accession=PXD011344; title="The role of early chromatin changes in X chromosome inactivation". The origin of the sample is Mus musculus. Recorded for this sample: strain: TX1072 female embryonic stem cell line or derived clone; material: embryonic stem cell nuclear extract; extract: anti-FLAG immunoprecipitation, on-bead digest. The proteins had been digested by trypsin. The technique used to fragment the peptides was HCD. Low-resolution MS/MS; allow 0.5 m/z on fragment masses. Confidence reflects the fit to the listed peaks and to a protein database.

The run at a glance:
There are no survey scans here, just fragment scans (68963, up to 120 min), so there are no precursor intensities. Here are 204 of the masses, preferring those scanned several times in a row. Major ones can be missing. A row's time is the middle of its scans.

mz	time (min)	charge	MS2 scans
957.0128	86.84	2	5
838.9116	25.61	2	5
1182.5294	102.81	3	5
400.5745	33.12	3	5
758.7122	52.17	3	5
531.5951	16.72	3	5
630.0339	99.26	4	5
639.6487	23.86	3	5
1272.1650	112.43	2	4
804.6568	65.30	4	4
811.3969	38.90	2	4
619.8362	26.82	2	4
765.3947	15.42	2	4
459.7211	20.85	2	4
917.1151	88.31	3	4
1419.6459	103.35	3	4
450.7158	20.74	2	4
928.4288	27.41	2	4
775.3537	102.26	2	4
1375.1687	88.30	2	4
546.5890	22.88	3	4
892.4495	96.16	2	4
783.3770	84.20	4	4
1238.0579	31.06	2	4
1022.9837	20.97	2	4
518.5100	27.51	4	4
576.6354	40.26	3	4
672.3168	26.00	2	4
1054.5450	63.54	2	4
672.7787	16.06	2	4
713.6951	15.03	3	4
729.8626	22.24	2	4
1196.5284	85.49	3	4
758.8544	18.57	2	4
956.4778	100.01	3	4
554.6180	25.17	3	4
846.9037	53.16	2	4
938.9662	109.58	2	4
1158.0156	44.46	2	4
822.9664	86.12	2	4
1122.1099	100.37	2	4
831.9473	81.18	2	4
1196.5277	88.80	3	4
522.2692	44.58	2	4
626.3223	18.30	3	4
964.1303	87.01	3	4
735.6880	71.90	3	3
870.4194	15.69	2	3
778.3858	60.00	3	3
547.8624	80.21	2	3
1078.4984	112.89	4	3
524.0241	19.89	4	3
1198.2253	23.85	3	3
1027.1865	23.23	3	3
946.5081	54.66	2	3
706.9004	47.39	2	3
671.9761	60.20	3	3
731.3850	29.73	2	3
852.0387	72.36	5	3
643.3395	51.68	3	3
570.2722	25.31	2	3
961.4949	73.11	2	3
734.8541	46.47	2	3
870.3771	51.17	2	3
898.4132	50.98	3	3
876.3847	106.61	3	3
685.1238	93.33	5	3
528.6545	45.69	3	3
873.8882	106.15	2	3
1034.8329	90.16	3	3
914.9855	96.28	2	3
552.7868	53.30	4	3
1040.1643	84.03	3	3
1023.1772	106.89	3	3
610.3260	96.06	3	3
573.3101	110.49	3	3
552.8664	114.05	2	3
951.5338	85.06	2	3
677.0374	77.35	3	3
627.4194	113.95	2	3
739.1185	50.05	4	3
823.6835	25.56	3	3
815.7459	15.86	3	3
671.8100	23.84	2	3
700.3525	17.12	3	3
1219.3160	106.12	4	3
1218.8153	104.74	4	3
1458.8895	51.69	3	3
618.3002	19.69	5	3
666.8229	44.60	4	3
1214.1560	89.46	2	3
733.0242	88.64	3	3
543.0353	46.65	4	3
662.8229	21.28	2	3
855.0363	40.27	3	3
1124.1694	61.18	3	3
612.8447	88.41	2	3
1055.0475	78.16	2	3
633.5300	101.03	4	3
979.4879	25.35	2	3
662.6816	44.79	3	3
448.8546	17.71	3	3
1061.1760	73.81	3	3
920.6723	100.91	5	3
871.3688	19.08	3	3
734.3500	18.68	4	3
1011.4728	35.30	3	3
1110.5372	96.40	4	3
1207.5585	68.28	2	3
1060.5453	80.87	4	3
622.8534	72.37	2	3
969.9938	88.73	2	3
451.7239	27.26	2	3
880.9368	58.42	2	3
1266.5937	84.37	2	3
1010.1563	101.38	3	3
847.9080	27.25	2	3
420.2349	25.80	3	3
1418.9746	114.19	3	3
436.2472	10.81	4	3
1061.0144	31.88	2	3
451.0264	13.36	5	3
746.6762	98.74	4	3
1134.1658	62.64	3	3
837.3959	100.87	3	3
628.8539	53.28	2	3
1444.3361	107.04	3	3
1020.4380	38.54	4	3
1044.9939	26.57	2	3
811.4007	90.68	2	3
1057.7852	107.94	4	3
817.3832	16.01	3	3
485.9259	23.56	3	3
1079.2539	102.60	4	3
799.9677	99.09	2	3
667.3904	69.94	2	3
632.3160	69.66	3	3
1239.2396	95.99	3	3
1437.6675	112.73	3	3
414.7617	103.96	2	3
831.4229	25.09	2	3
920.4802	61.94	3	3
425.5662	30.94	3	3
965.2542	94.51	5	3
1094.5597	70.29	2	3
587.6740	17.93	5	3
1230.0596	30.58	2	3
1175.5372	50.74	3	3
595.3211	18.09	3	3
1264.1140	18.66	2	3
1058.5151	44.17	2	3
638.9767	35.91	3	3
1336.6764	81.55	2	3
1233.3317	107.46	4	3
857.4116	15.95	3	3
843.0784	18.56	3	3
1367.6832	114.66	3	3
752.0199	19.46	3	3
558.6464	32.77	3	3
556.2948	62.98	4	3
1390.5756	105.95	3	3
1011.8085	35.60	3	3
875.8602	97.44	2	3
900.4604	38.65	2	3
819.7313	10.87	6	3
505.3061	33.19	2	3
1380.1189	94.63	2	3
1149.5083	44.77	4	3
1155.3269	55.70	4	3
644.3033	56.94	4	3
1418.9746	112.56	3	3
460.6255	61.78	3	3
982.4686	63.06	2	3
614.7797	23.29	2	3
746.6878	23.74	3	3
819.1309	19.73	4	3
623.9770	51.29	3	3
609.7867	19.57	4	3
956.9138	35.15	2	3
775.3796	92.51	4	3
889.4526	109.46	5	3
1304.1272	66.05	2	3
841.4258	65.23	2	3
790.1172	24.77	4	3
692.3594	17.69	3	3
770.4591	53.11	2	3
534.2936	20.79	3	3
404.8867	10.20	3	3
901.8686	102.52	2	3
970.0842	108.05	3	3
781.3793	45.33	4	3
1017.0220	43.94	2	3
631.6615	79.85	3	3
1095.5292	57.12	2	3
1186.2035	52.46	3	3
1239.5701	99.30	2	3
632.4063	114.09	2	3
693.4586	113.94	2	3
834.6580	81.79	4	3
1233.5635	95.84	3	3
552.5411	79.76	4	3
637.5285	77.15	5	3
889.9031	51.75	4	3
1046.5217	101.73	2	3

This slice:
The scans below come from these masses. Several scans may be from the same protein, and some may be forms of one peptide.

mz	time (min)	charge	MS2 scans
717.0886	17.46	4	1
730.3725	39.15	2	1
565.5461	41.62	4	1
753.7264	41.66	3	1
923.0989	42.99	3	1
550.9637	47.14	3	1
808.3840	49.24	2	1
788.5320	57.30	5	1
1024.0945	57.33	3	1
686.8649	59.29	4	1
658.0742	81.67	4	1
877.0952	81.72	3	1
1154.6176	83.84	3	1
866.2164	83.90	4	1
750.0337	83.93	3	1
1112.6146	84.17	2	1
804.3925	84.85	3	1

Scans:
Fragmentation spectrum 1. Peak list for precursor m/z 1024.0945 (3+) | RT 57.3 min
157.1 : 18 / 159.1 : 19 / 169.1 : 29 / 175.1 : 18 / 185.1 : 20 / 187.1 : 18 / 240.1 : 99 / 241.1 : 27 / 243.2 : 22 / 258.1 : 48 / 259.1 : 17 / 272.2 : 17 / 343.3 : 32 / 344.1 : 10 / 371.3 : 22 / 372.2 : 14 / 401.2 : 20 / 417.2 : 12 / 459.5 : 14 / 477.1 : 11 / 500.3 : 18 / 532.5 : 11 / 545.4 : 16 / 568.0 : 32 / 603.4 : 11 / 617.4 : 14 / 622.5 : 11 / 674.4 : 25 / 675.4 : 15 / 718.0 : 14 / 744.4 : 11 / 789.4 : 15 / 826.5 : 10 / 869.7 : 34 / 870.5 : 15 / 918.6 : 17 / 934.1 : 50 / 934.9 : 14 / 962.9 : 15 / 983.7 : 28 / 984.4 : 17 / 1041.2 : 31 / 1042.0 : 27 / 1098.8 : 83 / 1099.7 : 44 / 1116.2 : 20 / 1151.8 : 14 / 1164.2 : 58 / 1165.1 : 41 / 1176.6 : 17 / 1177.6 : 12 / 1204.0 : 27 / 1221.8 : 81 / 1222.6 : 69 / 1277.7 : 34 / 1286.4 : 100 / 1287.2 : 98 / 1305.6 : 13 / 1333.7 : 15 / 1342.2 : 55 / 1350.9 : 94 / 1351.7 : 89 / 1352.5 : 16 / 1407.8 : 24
Sequences that fit:
- VSALEEDMDDVESSEEEEEEDEKLER [99%]
Protein: Pre-mRNA-splicing factor 38A (Prpf38a, Q4FK66)
Annotation: y1-18 (157.1) | a2 (159.1) | b2-18 (169.1) | y1 (175.1) | b2 (187.1) | b3-18 (240.1) | b3 (258.1) | b4 (371.3) | y3 (417.2) | b5 (500.3) | y4 (545.4) | y5 (674.4) | y11^2 (718.0) | b7 (744.4) | y6 (789.4) | y14^2 (869.7) | y7 (918.6) | y15^2 (934.1) | y16^2 (983.7) | y17^2 (1041.2) | y18^2 (1098.8) | y19^2 (1164.2) | y9 (1176.6) | y9 13C (1177.6) | y20^2 (1221.8) | y21^2 (1286.4) | y10 (1305.6) | b12 (1333.7) | y22^2 (1350.9)

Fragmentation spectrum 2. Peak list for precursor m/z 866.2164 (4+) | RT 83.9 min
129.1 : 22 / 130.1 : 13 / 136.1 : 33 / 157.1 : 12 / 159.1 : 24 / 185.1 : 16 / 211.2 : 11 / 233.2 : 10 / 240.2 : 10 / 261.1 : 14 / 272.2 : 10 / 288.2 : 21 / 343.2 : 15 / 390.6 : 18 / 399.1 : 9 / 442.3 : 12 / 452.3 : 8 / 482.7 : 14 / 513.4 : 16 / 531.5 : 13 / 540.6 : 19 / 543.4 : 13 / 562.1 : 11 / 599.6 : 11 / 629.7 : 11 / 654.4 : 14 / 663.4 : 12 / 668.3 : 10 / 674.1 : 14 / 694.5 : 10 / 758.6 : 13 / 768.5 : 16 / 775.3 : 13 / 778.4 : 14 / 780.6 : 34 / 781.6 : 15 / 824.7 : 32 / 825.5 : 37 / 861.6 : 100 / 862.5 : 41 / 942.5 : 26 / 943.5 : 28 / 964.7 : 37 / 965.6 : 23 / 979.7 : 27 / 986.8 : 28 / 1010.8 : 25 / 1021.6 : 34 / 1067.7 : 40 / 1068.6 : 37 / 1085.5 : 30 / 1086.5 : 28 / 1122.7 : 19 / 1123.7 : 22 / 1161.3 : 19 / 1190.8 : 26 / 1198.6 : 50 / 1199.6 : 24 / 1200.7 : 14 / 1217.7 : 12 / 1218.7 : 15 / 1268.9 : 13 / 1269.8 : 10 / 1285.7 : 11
Sequences that fit:
- ARPELTSSEGGLPLLQTQGLQYTGPSPGLAVAPR [90%]
Protein: Protein phosphatase Slingshot homolog 2 (Ssh2, Q5SW75)
Annotation: imm Y (136.1) | y1-18 (157.1) | b2-17 (211.2) | y2 (272.2) | y3 (343.2) | y4 (442.3) | y5 (513.4) | b11^2 (543.4) | b6 (668.3) | y8 (780.6) | y8 13C (781.6) | b16^2 (825.5) | a9 (943.5) | y10 (964.7) | y10 13C (965.6) | y11 (1021.6) | b11 (1085.5) | y12 (1122.7) | y22-18^2 (1123.7) | b12 (1198.6) | b12 13C (1199.6) | y24^2 (1217.7) | y13 (1285.7)

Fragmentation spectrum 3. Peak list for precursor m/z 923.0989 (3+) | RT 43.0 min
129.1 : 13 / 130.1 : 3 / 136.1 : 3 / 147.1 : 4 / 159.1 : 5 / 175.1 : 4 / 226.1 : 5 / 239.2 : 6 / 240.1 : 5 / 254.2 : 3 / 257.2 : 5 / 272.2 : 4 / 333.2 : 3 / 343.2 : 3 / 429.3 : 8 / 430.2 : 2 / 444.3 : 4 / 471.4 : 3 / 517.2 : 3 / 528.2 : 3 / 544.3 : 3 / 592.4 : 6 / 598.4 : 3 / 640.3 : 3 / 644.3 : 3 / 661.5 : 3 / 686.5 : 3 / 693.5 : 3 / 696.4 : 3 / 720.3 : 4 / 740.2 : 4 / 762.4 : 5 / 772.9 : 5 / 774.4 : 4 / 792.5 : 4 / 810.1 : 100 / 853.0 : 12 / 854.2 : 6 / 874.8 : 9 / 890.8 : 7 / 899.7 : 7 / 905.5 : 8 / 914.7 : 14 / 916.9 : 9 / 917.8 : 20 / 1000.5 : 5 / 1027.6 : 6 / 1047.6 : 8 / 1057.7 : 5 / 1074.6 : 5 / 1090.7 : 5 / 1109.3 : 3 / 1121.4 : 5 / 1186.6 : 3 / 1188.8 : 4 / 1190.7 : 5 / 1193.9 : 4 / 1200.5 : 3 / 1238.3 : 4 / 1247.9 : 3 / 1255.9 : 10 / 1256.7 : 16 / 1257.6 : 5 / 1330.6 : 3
Sequences that fit:
- KQPDSLDSVSSSVSSCLSNTTSSHGTR [90%]
Protein: Unconventional myosin-IXa (Myo9a, Q8C170)
Annotation: b2^2 (129.1) | y1 (175.1) | b2-18 (239.2) | b2 (257.2) | y3 (333.2) | y6 (644.3) | y26-18^3 or y26-17^3 (874.8) | y18^2 (899.7) | y10 (1047.6) | y25^2 (1255.9) | b13 (1330.6)

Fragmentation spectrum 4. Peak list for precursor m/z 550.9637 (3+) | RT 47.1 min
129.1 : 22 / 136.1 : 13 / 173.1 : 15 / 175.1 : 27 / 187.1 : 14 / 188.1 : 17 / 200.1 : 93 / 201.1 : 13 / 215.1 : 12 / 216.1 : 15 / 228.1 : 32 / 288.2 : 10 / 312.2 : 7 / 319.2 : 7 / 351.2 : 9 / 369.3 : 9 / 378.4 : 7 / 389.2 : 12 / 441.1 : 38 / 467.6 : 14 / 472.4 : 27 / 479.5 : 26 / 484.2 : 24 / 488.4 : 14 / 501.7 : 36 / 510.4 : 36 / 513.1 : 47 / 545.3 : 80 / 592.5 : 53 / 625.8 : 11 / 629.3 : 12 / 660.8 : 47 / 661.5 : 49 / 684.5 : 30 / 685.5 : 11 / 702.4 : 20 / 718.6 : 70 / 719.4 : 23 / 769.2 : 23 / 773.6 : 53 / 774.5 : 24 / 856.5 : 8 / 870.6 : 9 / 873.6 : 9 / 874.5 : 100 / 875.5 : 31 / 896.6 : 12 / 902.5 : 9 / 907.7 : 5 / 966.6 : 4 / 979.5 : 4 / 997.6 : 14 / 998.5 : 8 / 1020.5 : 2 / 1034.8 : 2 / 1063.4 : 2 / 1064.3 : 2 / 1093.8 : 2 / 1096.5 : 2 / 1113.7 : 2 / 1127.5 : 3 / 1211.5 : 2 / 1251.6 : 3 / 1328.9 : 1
Sequences that fit:
- NTDHMRPDIVALLR [99%]
Protein: Unconventional myosin-IXa (Myo9a, Q8C170)
Annotation: y1 (175.1) | a2 (188.1) | b2 (216.1) | y2 (288.2) | b6^2 (378.4) | y11^3 (441.1) | y4 (472.4) | y12^3 (479.5) | b8^2 (484.2) | y13^3 (513.1) | parent-18^3 (545.3) | y10^2 (592.5) | b11^2 (625.8) | y11^2 (660.8) | y6 (684.5) | y6 13C (685.5) | y12^2 (718.6) | y13^2 (769.2) | y8 (896.6) | b9-17 (1063.4) | b9-17 13C (1064.3)

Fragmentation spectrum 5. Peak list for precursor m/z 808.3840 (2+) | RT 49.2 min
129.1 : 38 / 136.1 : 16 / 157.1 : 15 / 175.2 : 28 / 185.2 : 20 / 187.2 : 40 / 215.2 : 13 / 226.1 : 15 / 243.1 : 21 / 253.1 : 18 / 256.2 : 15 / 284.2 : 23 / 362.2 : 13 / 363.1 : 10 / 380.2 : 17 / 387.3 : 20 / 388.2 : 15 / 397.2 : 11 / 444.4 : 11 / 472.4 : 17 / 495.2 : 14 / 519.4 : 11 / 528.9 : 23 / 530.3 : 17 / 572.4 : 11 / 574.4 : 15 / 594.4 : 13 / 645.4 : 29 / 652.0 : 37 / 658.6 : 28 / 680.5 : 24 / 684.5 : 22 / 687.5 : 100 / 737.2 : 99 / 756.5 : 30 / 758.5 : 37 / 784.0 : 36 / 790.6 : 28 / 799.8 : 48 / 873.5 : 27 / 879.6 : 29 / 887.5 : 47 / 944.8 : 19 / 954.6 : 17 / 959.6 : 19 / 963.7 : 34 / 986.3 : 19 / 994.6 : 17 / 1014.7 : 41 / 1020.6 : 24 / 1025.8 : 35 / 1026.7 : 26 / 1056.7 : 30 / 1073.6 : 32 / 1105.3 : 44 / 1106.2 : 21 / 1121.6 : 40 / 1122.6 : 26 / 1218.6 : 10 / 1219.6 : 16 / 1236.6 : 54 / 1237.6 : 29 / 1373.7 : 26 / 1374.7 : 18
Sequences that fit:
- NQHDTFDIAWNVR [99%]
Protein: Unconventional myosin-IXa (Myo9a, Q8C170)
Annotation: y1-18 (157.1) | y1 (175.2) | a2 (215.2) | b2-17 (226.1) | b2 (243.1) | y2-18 (256.2) | b3-18 (362.2) | b3 (380.2) | b4 (495.2) | y4 (574.4) | y5 (645.4) | y11^2 (687.5) | y6 (758.5) | parent-18^2 (799.8) | y7 (873.5) | y8 (1020.6) | y9 (1121.6) | y9 13C (1122.6) | y10-18 (1218.6) | y10-17 (1219.6) | y10 (1236.6) | y10 13C (1237.6) | y11 (1373.7) | y11 13C (1374.7)

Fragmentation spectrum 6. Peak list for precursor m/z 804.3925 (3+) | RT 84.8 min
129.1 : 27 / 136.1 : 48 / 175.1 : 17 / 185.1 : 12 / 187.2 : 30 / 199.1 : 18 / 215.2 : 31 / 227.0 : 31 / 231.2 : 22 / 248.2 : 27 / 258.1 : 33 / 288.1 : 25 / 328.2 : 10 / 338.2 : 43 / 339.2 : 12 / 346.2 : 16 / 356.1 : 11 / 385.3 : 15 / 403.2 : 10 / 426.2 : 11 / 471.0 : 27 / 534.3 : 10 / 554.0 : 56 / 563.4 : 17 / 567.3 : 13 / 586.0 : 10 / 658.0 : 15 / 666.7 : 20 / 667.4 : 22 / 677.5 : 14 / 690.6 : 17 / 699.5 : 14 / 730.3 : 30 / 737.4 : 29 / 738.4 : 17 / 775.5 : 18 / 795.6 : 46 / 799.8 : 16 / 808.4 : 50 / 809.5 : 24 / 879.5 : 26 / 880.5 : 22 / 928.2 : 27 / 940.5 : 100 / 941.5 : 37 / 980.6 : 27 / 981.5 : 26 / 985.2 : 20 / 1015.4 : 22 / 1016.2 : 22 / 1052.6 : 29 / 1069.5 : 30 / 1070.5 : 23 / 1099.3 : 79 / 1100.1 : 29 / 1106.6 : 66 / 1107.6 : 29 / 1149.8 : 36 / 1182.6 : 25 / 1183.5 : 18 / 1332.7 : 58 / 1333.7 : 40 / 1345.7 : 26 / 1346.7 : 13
Sequences that fit:
- LTGTAIDCYKYLEPLYNDYR [99%]
Protein: Pre-mRNA-splicing factor 38A (Prpf38a, Q4FK66)
Annotation: imm Y (136.1) | y1 (175.1) | a2 (187.2) | b2 (215.2) | y3^2 (227.0) | y2 (338.2) | b5-18 (426.2) | y7^2 (471.0) | y4 (567.3) | y5 (730.3) | y11^2 (737.4) | b8 (775.5) | y14^2 (928.2) | y7 (940.5) | y7 13C (941.5) | y8-17 (1052.6) | y8 (1069.5) | y18^2 (1099.3) | y19^2 (1149.8) | y9 (1182.6) | y9 13C (1183.5) | y10 (1345.7) | y10 13C (1346.7)

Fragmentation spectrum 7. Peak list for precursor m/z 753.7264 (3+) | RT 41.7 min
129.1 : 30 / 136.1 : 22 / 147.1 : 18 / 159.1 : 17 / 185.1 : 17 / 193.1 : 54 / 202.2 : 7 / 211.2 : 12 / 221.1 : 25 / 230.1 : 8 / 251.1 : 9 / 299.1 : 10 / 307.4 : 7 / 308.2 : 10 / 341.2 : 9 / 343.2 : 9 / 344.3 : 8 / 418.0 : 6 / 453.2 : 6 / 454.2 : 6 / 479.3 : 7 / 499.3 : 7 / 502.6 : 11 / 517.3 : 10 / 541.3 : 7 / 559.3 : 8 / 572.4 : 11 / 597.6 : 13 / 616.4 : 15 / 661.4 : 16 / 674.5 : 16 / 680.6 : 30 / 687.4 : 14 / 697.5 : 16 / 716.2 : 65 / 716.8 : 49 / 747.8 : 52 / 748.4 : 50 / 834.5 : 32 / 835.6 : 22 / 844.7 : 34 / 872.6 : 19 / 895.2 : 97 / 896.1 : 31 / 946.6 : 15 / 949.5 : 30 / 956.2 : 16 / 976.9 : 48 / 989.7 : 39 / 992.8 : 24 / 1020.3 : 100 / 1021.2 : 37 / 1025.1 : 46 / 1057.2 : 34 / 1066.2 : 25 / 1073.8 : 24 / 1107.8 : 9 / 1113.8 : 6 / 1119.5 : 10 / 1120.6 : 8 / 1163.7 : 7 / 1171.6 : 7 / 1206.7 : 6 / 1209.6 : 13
Sequences that fit:
- LPASNTSLLDKDGIFAHSASSK [90%]
Protein: Unconventional myosin-IXa (Myo9a, Q8C170)
Annotation: y1-18 (129.1) | y1 (147.1) | b2-18 (193.1) | b2 (211.2) | a4 (341.2) | y8^2 (418.0) | y5 (479.3) | y16^3 (559.3) | y6 (616.4) | y7 (687.4) | y21^3 (716.2) | parent-18^3 (747.8) | y8 (834.5) | y8 13C (835.6) | y19^2 (989.7) | y20^2 (1025.1) | b21^2 (1057.2) | y21^2 (1073.8) | y11 (1119.5) | y11 13C (1120.6)

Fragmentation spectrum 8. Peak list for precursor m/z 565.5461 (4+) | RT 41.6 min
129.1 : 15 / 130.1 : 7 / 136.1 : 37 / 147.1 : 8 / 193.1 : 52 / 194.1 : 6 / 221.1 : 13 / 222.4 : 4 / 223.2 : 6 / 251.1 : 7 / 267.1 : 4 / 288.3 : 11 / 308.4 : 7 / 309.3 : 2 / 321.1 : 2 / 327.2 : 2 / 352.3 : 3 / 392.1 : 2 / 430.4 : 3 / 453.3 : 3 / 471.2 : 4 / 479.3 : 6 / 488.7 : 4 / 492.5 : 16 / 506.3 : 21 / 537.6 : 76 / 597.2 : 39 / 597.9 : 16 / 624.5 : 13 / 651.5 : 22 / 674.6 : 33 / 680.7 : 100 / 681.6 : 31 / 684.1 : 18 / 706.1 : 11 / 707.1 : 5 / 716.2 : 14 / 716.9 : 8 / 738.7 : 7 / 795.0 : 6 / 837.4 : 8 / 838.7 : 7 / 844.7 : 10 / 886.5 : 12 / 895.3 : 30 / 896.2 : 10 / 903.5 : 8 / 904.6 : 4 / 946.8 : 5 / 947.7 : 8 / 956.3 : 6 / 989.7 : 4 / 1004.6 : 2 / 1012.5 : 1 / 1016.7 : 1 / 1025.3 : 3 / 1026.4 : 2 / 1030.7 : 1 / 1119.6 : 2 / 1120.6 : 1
Same neutral mass as scan 7, in a different charge state and at about the same time. Shared peaks include scan 7's y1, y5, y11, y19^2, y20^2 and y21^3.
Sequences that fit:
- LPASNTSLLDKDGIFAHSASSK [99%]
Protein: Unconventional myosin-IXa (Myo9a, Q8C170)
Annotation: y1-18 (129.1) | y1 (147.1) | b2-18 (193.1) | y5 (479.3) | y12^2 (624.5) | y20^3 (684.1) | y21^3 (716.2) | y14^2 (738.7) | y15^2 (795.0) | y9 (947.7) | y19^2 (989.7) | y10 (1004.6) | b10 (1012.5) | y20^2 (1025.3) | y11 (1119.6) | y11 13C (1120.6)

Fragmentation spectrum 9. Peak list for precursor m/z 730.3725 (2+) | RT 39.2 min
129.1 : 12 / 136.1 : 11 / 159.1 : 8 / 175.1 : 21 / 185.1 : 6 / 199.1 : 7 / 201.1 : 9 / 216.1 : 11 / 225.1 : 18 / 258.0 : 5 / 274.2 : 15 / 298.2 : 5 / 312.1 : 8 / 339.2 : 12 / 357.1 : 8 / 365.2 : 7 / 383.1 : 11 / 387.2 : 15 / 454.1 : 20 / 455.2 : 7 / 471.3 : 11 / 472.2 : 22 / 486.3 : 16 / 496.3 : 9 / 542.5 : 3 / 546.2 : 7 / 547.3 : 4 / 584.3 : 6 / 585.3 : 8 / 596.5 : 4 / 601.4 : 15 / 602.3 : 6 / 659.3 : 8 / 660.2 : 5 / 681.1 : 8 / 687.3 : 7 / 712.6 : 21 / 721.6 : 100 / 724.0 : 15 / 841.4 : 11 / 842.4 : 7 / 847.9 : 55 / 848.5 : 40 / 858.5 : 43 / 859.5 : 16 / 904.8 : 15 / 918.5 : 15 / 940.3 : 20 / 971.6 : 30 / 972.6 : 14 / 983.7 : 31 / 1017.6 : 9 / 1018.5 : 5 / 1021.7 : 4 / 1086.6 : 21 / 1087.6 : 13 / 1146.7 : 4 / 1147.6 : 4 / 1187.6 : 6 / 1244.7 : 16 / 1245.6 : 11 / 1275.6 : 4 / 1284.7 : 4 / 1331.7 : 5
Sequences that fit:
- QSGTDLQEDVIVR [99%]
Protein: Unconventional myosin-IXa (Myo9a, Q8C170)
Annotation: y1 (175.1) | b2-17 (199.1) | b2 (216.1) | y2 (274.2) | b4-17 (357.1) | y3 (387.2) | b5-18 (471.3) | b5-17 (472.2) | y4 (486.3) | y5 (601.4) | b6 (602.3) | parent-18^2 (721.6) | y7-17 or b8-18 (841.4) | y7 (858.5) | y7 13C (859.5) | y8 (971.6) | y8 13C (972.6) | y9 (1086.6) | y9 13C (1087.6) | y10 (1187.6) | y11 (1244.7) | y11 13C (1245.6) | y12 (1331.7)

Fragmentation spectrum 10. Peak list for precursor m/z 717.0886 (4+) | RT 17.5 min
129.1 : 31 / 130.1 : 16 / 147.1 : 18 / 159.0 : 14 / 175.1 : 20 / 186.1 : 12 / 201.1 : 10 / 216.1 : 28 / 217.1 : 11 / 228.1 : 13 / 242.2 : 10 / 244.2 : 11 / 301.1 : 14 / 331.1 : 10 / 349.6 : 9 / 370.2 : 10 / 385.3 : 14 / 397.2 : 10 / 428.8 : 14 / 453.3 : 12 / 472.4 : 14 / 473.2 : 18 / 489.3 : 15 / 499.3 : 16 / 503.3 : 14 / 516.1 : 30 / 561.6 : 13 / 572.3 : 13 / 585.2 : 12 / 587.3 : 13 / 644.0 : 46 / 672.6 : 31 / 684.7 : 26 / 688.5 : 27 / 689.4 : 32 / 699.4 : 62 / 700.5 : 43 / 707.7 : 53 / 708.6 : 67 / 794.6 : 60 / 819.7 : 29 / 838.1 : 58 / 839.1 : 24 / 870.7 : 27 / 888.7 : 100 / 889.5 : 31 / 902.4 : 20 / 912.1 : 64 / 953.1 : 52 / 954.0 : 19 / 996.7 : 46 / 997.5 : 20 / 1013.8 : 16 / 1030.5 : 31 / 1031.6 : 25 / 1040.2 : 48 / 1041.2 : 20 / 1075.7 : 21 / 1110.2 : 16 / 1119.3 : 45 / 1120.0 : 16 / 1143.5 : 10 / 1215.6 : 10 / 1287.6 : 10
Sequences that fit:
- SQDNALSASSETSSTLAGKGASSDSEHLK [99%]
Protein: Unconventional myosin-IXa (Myo9a, Q8C170)
Annotation: y1-18 (129.1) | y1 (147.1) | b2 (216.1) | y2-18 (242.2) | b3 (331.1) | y3 (397.2) | b5-17 (499.3) | b5 (516.1) | y13^2 (644.0) | y16^2 (794.6) | y17^2 (838.1) | y18^2 (888.7) | y8 (902.4) | y19^2 (953.1) | y20^2 (996.7) | y10 (1030.5) | y10 13C (1031.6) | y21^2 (1040.2) | y22^2 (1075.7) | y23-18^2 (1110.2) | y23^2 (1119.3) | y12 (1215.6)

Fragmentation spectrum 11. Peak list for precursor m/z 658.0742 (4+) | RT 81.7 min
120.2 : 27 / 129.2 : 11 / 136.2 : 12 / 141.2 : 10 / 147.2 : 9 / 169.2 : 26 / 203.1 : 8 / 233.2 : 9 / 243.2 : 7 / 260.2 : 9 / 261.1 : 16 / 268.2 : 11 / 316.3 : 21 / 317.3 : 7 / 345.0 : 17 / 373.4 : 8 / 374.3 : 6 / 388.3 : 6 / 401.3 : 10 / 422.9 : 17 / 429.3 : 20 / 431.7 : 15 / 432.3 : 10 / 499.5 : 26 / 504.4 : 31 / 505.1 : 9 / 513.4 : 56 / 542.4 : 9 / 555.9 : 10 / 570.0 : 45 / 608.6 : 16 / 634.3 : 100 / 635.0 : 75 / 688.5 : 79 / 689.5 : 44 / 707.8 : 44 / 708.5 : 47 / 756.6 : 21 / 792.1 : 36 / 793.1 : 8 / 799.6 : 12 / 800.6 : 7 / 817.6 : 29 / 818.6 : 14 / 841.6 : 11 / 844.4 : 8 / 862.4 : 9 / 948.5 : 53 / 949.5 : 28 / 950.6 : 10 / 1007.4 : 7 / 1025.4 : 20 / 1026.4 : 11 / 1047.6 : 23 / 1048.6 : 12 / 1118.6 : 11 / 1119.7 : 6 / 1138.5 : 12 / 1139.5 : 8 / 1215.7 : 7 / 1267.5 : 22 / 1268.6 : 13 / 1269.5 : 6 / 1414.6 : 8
Sequences that fit:
- HQHEENSYIEFPAVMEPAFIIK [99%]
Protein: Unconventional myosin-IXa (Myo9a, Q8C170)
Annotation: imm F (120.2) | y1-18 (129.2) | imm Y (136.2) | y1 (147.2) | y2-17 (243.2) | y2 (260.2) | y6^2 (345.0) | y3 (373.4) | b6^2 (388.3) | b7^2 (431.7) | b8^2 (513.4) | b9^2 (570.0) | y11^2 (608.6) | b10^2 (634.3) | y6 (688.5) | y6 13C (689.5) | b11^2 (707.8) | b12^2 (756.6) | b13^2 (792.1) | y7-18 (799.6) | y7 (817.6) | y7 13C (818.6) | b14^2 (841.6) | b7-18 (844.4) | b7 (862.4) | y8 (948.5) | y8 13C (949.5) | b8-18 (1007.4) | b8 (1025.4) | b8 13C (1026.4) | y9 (1047.6) | y9 13C (1048.6) | y10 (1118.6) | y10 13C (1119.7) | b9 (1138.5) | b9 13C (1139.5) | y11 (1215.7) | b10 (1267.5) | b10 13C (1268.6) | b11 (1414.6)

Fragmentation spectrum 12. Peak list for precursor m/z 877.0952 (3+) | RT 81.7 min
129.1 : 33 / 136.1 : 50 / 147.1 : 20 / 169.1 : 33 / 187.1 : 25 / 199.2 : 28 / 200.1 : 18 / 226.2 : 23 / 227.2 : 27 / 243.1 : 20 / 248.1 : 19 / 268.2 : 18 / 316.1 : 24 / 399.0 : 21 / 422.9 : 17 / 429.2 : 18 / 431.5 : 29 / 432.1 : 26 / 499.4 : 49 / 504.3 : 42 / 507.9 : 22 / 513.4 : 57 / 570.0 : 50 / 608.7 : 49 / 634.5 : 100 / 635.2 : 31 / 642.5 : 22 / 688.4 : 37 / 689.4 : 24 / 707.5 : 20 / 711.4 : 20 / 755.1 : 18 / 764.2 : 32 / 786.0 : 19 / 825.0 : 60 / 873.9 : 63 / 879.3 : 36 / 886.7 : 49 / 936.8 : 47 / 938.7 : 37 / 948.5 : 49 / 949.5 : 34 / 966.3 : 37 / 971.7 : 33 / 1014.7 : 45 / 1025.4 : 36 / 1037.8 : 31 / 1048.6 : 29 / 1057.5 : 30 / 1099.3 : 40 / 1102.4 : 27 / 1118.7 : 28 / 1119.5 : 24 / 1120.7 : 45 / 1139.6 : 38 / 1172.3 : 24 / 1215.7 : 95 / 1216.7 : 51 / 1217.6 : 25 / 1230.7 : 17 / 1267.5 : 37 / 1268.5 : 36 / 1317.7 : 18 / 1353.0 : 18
Same neutral mass as scan 11, in a different charge state and at about the same time. The peaks in common include that scan's b10, b10^2, y1, y6, y8, y10, y11 and y11^2.
Sequences that fit:
- HQHEENSYIEFPAVMEPAFIIK [90%]
Protein: Unconventional myosin-IXa (Myo9a, Q8C170)
Annotation: y1-18 (129.1) | imm Y (136.1) | y1 (147.1) | y3^2 (187.1) | y2-17 (243.1) | b2-18 (248.1) | b7^2 (432.1) | b8^2 (513.4) | b9^2 (570.0) | y11^2 (608.7) | b10^2 (634.5) | y6 (688.4) | y8 (948.5) | y8 13C (949.5) | b16^2 (971.7) | b8 (1025.4) | y10 (1118.7) | y10 13C (1119.5) | y11 (1215.7) | y11 13C (1216.7) | b10 (1267.5) | b10 13C (1268.5)

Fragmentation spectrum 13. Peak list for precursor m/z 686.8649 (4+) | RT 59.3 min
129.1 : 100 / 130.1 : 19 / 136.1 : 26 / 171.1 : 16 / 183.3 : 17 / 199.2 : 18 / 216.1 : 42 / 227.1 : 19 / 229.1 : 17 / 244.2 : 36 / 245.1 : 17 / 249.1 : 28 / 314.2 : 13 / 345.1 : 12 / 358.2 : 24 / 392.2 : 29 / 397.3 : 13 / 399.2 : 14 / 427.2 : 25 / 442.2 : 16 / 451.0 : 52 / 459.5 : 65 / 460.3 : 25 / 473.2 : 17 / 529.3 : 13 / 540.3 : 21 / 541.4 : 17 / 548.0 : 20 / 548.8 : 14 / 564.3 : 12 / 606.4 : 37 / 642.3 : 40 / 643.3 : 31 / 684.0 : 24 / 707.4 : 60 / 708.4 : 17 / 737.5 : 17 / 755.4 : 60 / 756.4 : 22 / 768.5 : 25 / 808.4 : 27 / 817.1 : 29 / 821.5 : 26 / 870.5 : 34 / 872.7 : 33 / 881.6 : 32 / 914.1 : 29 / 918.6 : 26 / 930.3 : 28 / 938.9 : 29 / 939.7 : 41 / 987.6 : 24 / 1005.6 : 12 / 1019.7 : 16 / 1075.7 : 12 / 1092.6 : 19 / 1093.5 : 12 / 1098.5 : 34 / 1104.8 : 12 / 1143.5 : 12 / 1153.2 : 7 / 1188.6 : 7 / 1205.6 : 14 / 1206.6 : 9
Sequences that fit:
- SKPESLILDEGELKISSPNTFTNPK [99%]
Protein: Unconventional myosin-IXa (Myo9a, Q8C170)
Annotation: y1-18 (129.1) | b2-17 (199.2) | b2 (216.1) | y2-17 (227.1) | y2 (244.2) | y3 (358.2) | b4 (442.2) | b5 (529.3) | y5 (606.4) | b6 (642.3) | y6 (707.4) | y6 13C (708.4) | b7-18 (737.5) | b7 (755.4) | b7 13C (756.4) | y21^3 (768.5) | y15^2 (817.1) | y7 (821.5) | b16^2 (870.5) | y16^2 (881.6) | b17^2 (914.1) | y8 (918.6) | y17^2 (938.9) | y9 (1005.6) | b19^2 (1019.7) | y10 (1092.6) | y10 13C (1093.5) | y11-17 (1188.6) | y11 (1205.6) | y11 13C (1206.6)

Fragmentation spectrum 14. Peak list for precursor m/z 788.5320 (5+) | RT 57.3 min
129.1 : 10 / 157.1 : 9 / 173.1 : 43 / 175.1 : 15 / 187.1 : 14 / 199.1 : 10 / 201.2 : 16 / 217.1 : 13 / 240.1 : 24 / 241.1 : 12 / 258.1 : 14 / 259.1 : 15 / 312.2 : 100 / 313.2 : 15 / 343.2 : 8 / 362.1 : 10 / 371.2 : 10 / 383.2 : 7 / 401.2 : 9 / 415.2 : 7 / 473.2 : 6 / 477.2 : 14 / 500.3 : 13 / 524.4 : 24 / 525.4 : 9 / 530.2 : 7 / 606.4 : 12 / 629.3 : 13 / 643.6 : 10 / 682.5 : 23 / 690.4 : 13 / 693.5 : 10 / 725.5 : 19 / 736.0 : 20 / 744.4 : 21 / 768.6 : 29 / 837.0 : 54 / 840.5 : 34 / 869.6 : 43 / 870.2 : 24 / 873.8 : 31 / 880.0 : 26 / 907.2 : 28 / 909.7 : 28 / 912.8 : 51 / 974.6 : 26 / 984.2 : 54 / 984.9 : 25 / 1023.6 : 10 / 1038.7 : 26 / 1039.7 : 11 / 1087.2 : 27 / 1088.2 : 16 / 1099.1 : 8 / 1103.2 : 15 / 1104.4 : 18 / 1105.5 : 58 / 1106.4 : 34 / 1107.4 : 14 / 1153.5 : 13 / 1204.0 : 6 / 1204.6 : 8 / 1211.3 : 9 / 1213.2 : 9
Sequences that fit: unidentified

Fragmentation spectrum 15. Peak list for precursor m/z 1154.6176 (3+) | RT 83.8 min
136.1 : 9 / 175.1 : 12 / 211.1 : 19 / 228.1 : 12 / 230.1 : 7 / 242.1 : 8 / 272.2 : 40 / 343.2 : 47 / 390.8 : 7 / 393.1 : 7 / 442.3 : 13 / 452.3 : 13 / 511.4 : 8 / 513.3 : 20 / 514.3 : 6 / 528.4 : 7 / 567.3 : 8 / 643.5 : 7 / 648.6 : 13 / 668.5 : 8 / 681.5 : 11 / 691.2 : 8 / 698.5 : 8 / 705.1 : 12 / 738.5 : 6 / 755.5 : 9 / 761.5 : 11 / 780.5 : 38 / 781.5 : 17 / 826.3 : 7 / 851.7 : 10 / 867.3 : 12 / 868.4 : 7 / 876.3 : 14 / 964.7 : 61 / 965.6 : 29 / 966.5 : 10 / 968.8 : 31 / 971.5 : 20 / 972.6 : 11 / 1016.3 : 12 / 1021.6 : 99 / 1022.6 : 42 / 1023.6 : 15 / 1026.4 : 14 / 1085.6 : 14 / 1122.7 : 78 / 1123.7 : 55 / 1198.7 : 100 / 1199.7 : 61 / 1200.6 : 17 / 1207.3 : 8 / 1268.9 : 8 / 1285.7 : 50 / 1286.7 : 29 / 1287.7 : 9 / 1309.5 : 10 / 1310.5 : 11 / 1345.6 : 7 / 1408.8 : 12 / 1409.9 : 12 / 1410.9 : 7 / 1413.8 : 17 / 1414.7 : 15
Same neutral mass as scan 2, at another charge and at about the same time. Recurring here: that scan's y3, y4, y5, y8, y10, y11, y12 and y13.
Sequences that fit:
- ARPELTSSEGGLPLLQTQGLQYTGPSPGLAVAPR [99%]
Protein: Protein phosphatase Slingshot homolog 2 (Ssh2, Q5SW75)
Annotation: imm Y (136.1) | y1 (175.1) | b2-17 (211.1) | b2 (228.1) | y2 (272.2) | y3 (343.2) | y8^2 (390.8) | y4 (442.3) | y11^2 (511.4) | y5 (513.3) | y5 13C (514.3) | b5 (567.3) | y13^2 (643.5) | b13^2 (648.6) | b6 (668.5) | b14^2 (705.1) | b7-17 (738.5) | b7 (755.5) | b15^2 (761.5) | y8 (780.5) | y8 13C (781.5) | b17^2 (876.3) | y10 (964.7) | y10 13C (965.6) | b19^2 (968.8) | b9 (971.5) | b9 13C (972.6) | b20-18^2 (1016.3) | y11 (1021.6) | y11 13C (1022.6) | b11 (1085.6) | y12 (1122.7) | y12 13C (1123.7) | b12 (1198.7) | b12 13C (1199.7) | y13 (1285.7) | y13 13C (1286.7) | b14 (1408.8) | b28-18^2 (1409.9) | y14 (1413.8) | y14 13C (1414.7)

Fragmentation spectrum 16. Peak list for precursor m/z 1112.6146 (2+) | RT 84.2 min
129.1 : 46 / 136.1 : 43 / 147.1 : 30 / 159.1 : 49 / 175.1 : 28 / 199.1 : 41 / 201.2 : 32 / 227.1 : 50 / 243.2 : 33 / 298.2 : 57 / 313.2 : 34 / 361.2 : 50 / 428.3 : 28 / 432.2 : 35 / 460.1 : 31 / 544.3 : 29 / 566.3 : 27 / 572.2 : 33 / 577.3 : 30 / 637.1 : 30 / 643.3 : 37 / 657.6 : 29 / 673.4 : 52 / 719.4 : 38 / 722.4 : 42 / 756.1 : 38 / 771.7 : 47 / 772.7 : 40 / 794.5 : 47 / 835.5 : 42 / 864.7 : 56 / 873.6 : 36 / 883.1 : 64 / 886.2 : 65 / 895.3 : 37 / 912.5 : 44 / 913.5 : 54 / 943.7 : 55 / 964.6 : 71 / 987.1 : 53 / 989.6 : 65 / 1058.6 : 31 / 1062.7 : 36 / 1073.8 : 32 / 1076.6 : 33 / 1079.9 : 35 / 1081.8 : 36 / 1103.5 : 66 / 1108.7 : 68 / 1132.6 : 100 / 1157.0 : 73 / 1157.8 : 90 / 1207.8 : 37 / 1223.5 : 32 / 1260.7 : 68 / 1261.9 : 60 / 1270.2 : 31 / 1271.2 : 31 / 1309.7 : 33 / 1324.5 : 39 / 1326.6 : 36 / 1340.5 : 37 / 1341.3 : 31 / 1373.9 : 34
Sequences that fit:
- FVGGVYGGNIKPTPFLCLTLK [90%]
Protein: Pre-mRNA-splicing factor 38A (Prpf38a, Q4FK66)
Annotation: y1-18 (129.1) | imm Y (136.1) | y1 (147.1) | b4 or y3 (361.2) | b5 (460.1) | y5 (577.3) | y16^2 (883.1) | b10 (964.6) | y19^2 (989.6) | parent-18^2 (1103.5) | y10 (1132.6) | y11 (1260.7) | y11 13C (1261.9) | y12 (1373.9)

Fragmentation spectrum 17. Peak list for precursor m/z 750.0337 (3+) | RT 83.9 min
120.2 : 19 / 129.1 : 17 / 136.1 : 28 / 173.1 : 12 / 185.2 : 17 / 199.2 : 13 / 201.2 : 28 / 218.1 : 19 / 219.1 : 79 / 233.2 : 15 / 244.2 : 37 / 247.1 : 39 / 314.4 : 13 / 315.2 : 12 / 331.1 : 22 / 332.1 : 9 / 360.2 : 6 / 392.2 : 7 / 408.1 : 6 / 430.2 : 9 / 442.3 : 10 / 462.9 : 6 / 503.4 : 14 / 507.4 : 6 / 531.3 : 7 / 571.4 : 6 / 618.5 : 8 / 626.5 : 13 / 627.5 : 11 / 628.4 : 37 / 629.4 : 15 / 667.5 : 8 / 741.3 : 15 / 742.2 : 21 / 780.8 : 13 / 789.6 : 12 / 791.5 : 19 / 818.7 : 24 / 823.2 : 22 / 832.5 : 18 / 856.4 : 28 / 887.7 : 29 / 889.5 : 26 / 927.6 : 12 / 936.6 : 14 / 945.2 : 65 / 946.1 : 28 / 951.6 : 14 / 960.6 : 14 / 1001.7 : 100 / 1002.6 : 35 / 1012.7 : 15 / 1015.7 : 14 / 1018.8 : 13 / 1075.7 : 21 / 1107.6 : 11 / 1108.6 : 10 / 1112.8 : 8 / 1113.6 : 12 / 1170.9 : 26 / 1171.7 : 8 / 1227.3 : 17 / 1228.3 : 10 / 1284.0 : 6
Sequences that fit:
- VFLDEYMNEFKTLDSTAPK [99%]
Protein: Unconventional myosin-IXa (Myo9a, Q8C170)
Annotation: imm F (120.2) | y1-18 (129.1) | imm Y (136.1) | a2 (219.1) | y2 (244.2) | b2 (247.1) | b3 (360.2) | y5 (503.4) | b9^2 (571.4) | y6 (618.5) | y13^2 (741.3) | y14^2 (823.2) | y8 (832.5) | y15^2 (887.7) | y16^2 (945.2) | y9 (960.6) | y17^2 (1001.7) | y10 (1107.6) | y10 13C (1108.6)

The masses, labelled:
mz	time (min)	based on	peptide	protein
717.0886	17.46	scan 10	SQDNALSASSETSSTLAGKGASSDSEHLK	Myo9a
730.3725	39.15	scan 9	QSGTDLQEDVIVR	Myo9a
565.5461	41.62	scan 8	LPASNTSLLDKDGIFAHSASSK	Myo9a
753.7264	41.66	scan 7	LPASNTSLLDKDGIFAHSASSK	Myo9a
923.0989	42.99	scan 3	KQPDSLDSVSSSVSSCLSNTTSSHGTR	Myo9a
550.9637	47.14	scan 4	NTDHMRPDIVALLR	Myo9a
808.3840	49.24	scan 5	NQHDTFDIAWNVR	Myo9a
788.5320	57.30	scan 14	unknown	-
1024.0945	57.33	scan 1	VSALEEDMDDVESSEEEEEEDEKLER	Prpf38a
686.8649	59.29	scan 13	SKPESLILDEGELKISSPNTFTNPK	Myo9a
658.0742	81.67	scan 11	HQHEENSYIEFPAVMEPAFIIK	Myo9a
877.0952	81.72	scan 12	HQHEENSYIEFPAVMEPAFIIK	Myo9a
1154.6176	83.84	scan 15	ARPELTSSEGGLPLLQTQGLQYTGPSPGLAVAPR	Ssh2
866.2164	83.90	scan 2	ARPELTSSEGGLPLLQTQGLQYTGPSPGLAVAPR	Ssh2
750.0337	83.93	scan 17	VFLDEYMNEFKTLDSTAPK	Myo9a
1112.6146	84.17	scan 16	FVGGVYGGNIKPTPFLCLTLK	Prpf38a
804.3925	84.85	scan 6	LTGTAIDCYKYLEPLYNDYR	Prpf38a

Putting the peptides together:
- Scans 1, 6 and 16: 3 peptides of Pre-mRNA-splicing factor 38A (Prpf38a, Q4FK66). These scans cover residues 56-76, 109-128 and 181-206 of its 312 residues.
- Scans 3, 4, 5, 7, 8, 9, 10, 11, 12, 13 and 17: 9 peptides of Unconventional myosin-IXa (Myo9a, Q8C170). These scans cover residues 630-651, 668-681, 791-803, 811-832, 1242-1254, 1343-1396, 1961-1979 and 2416-2442 of its 2542 residues.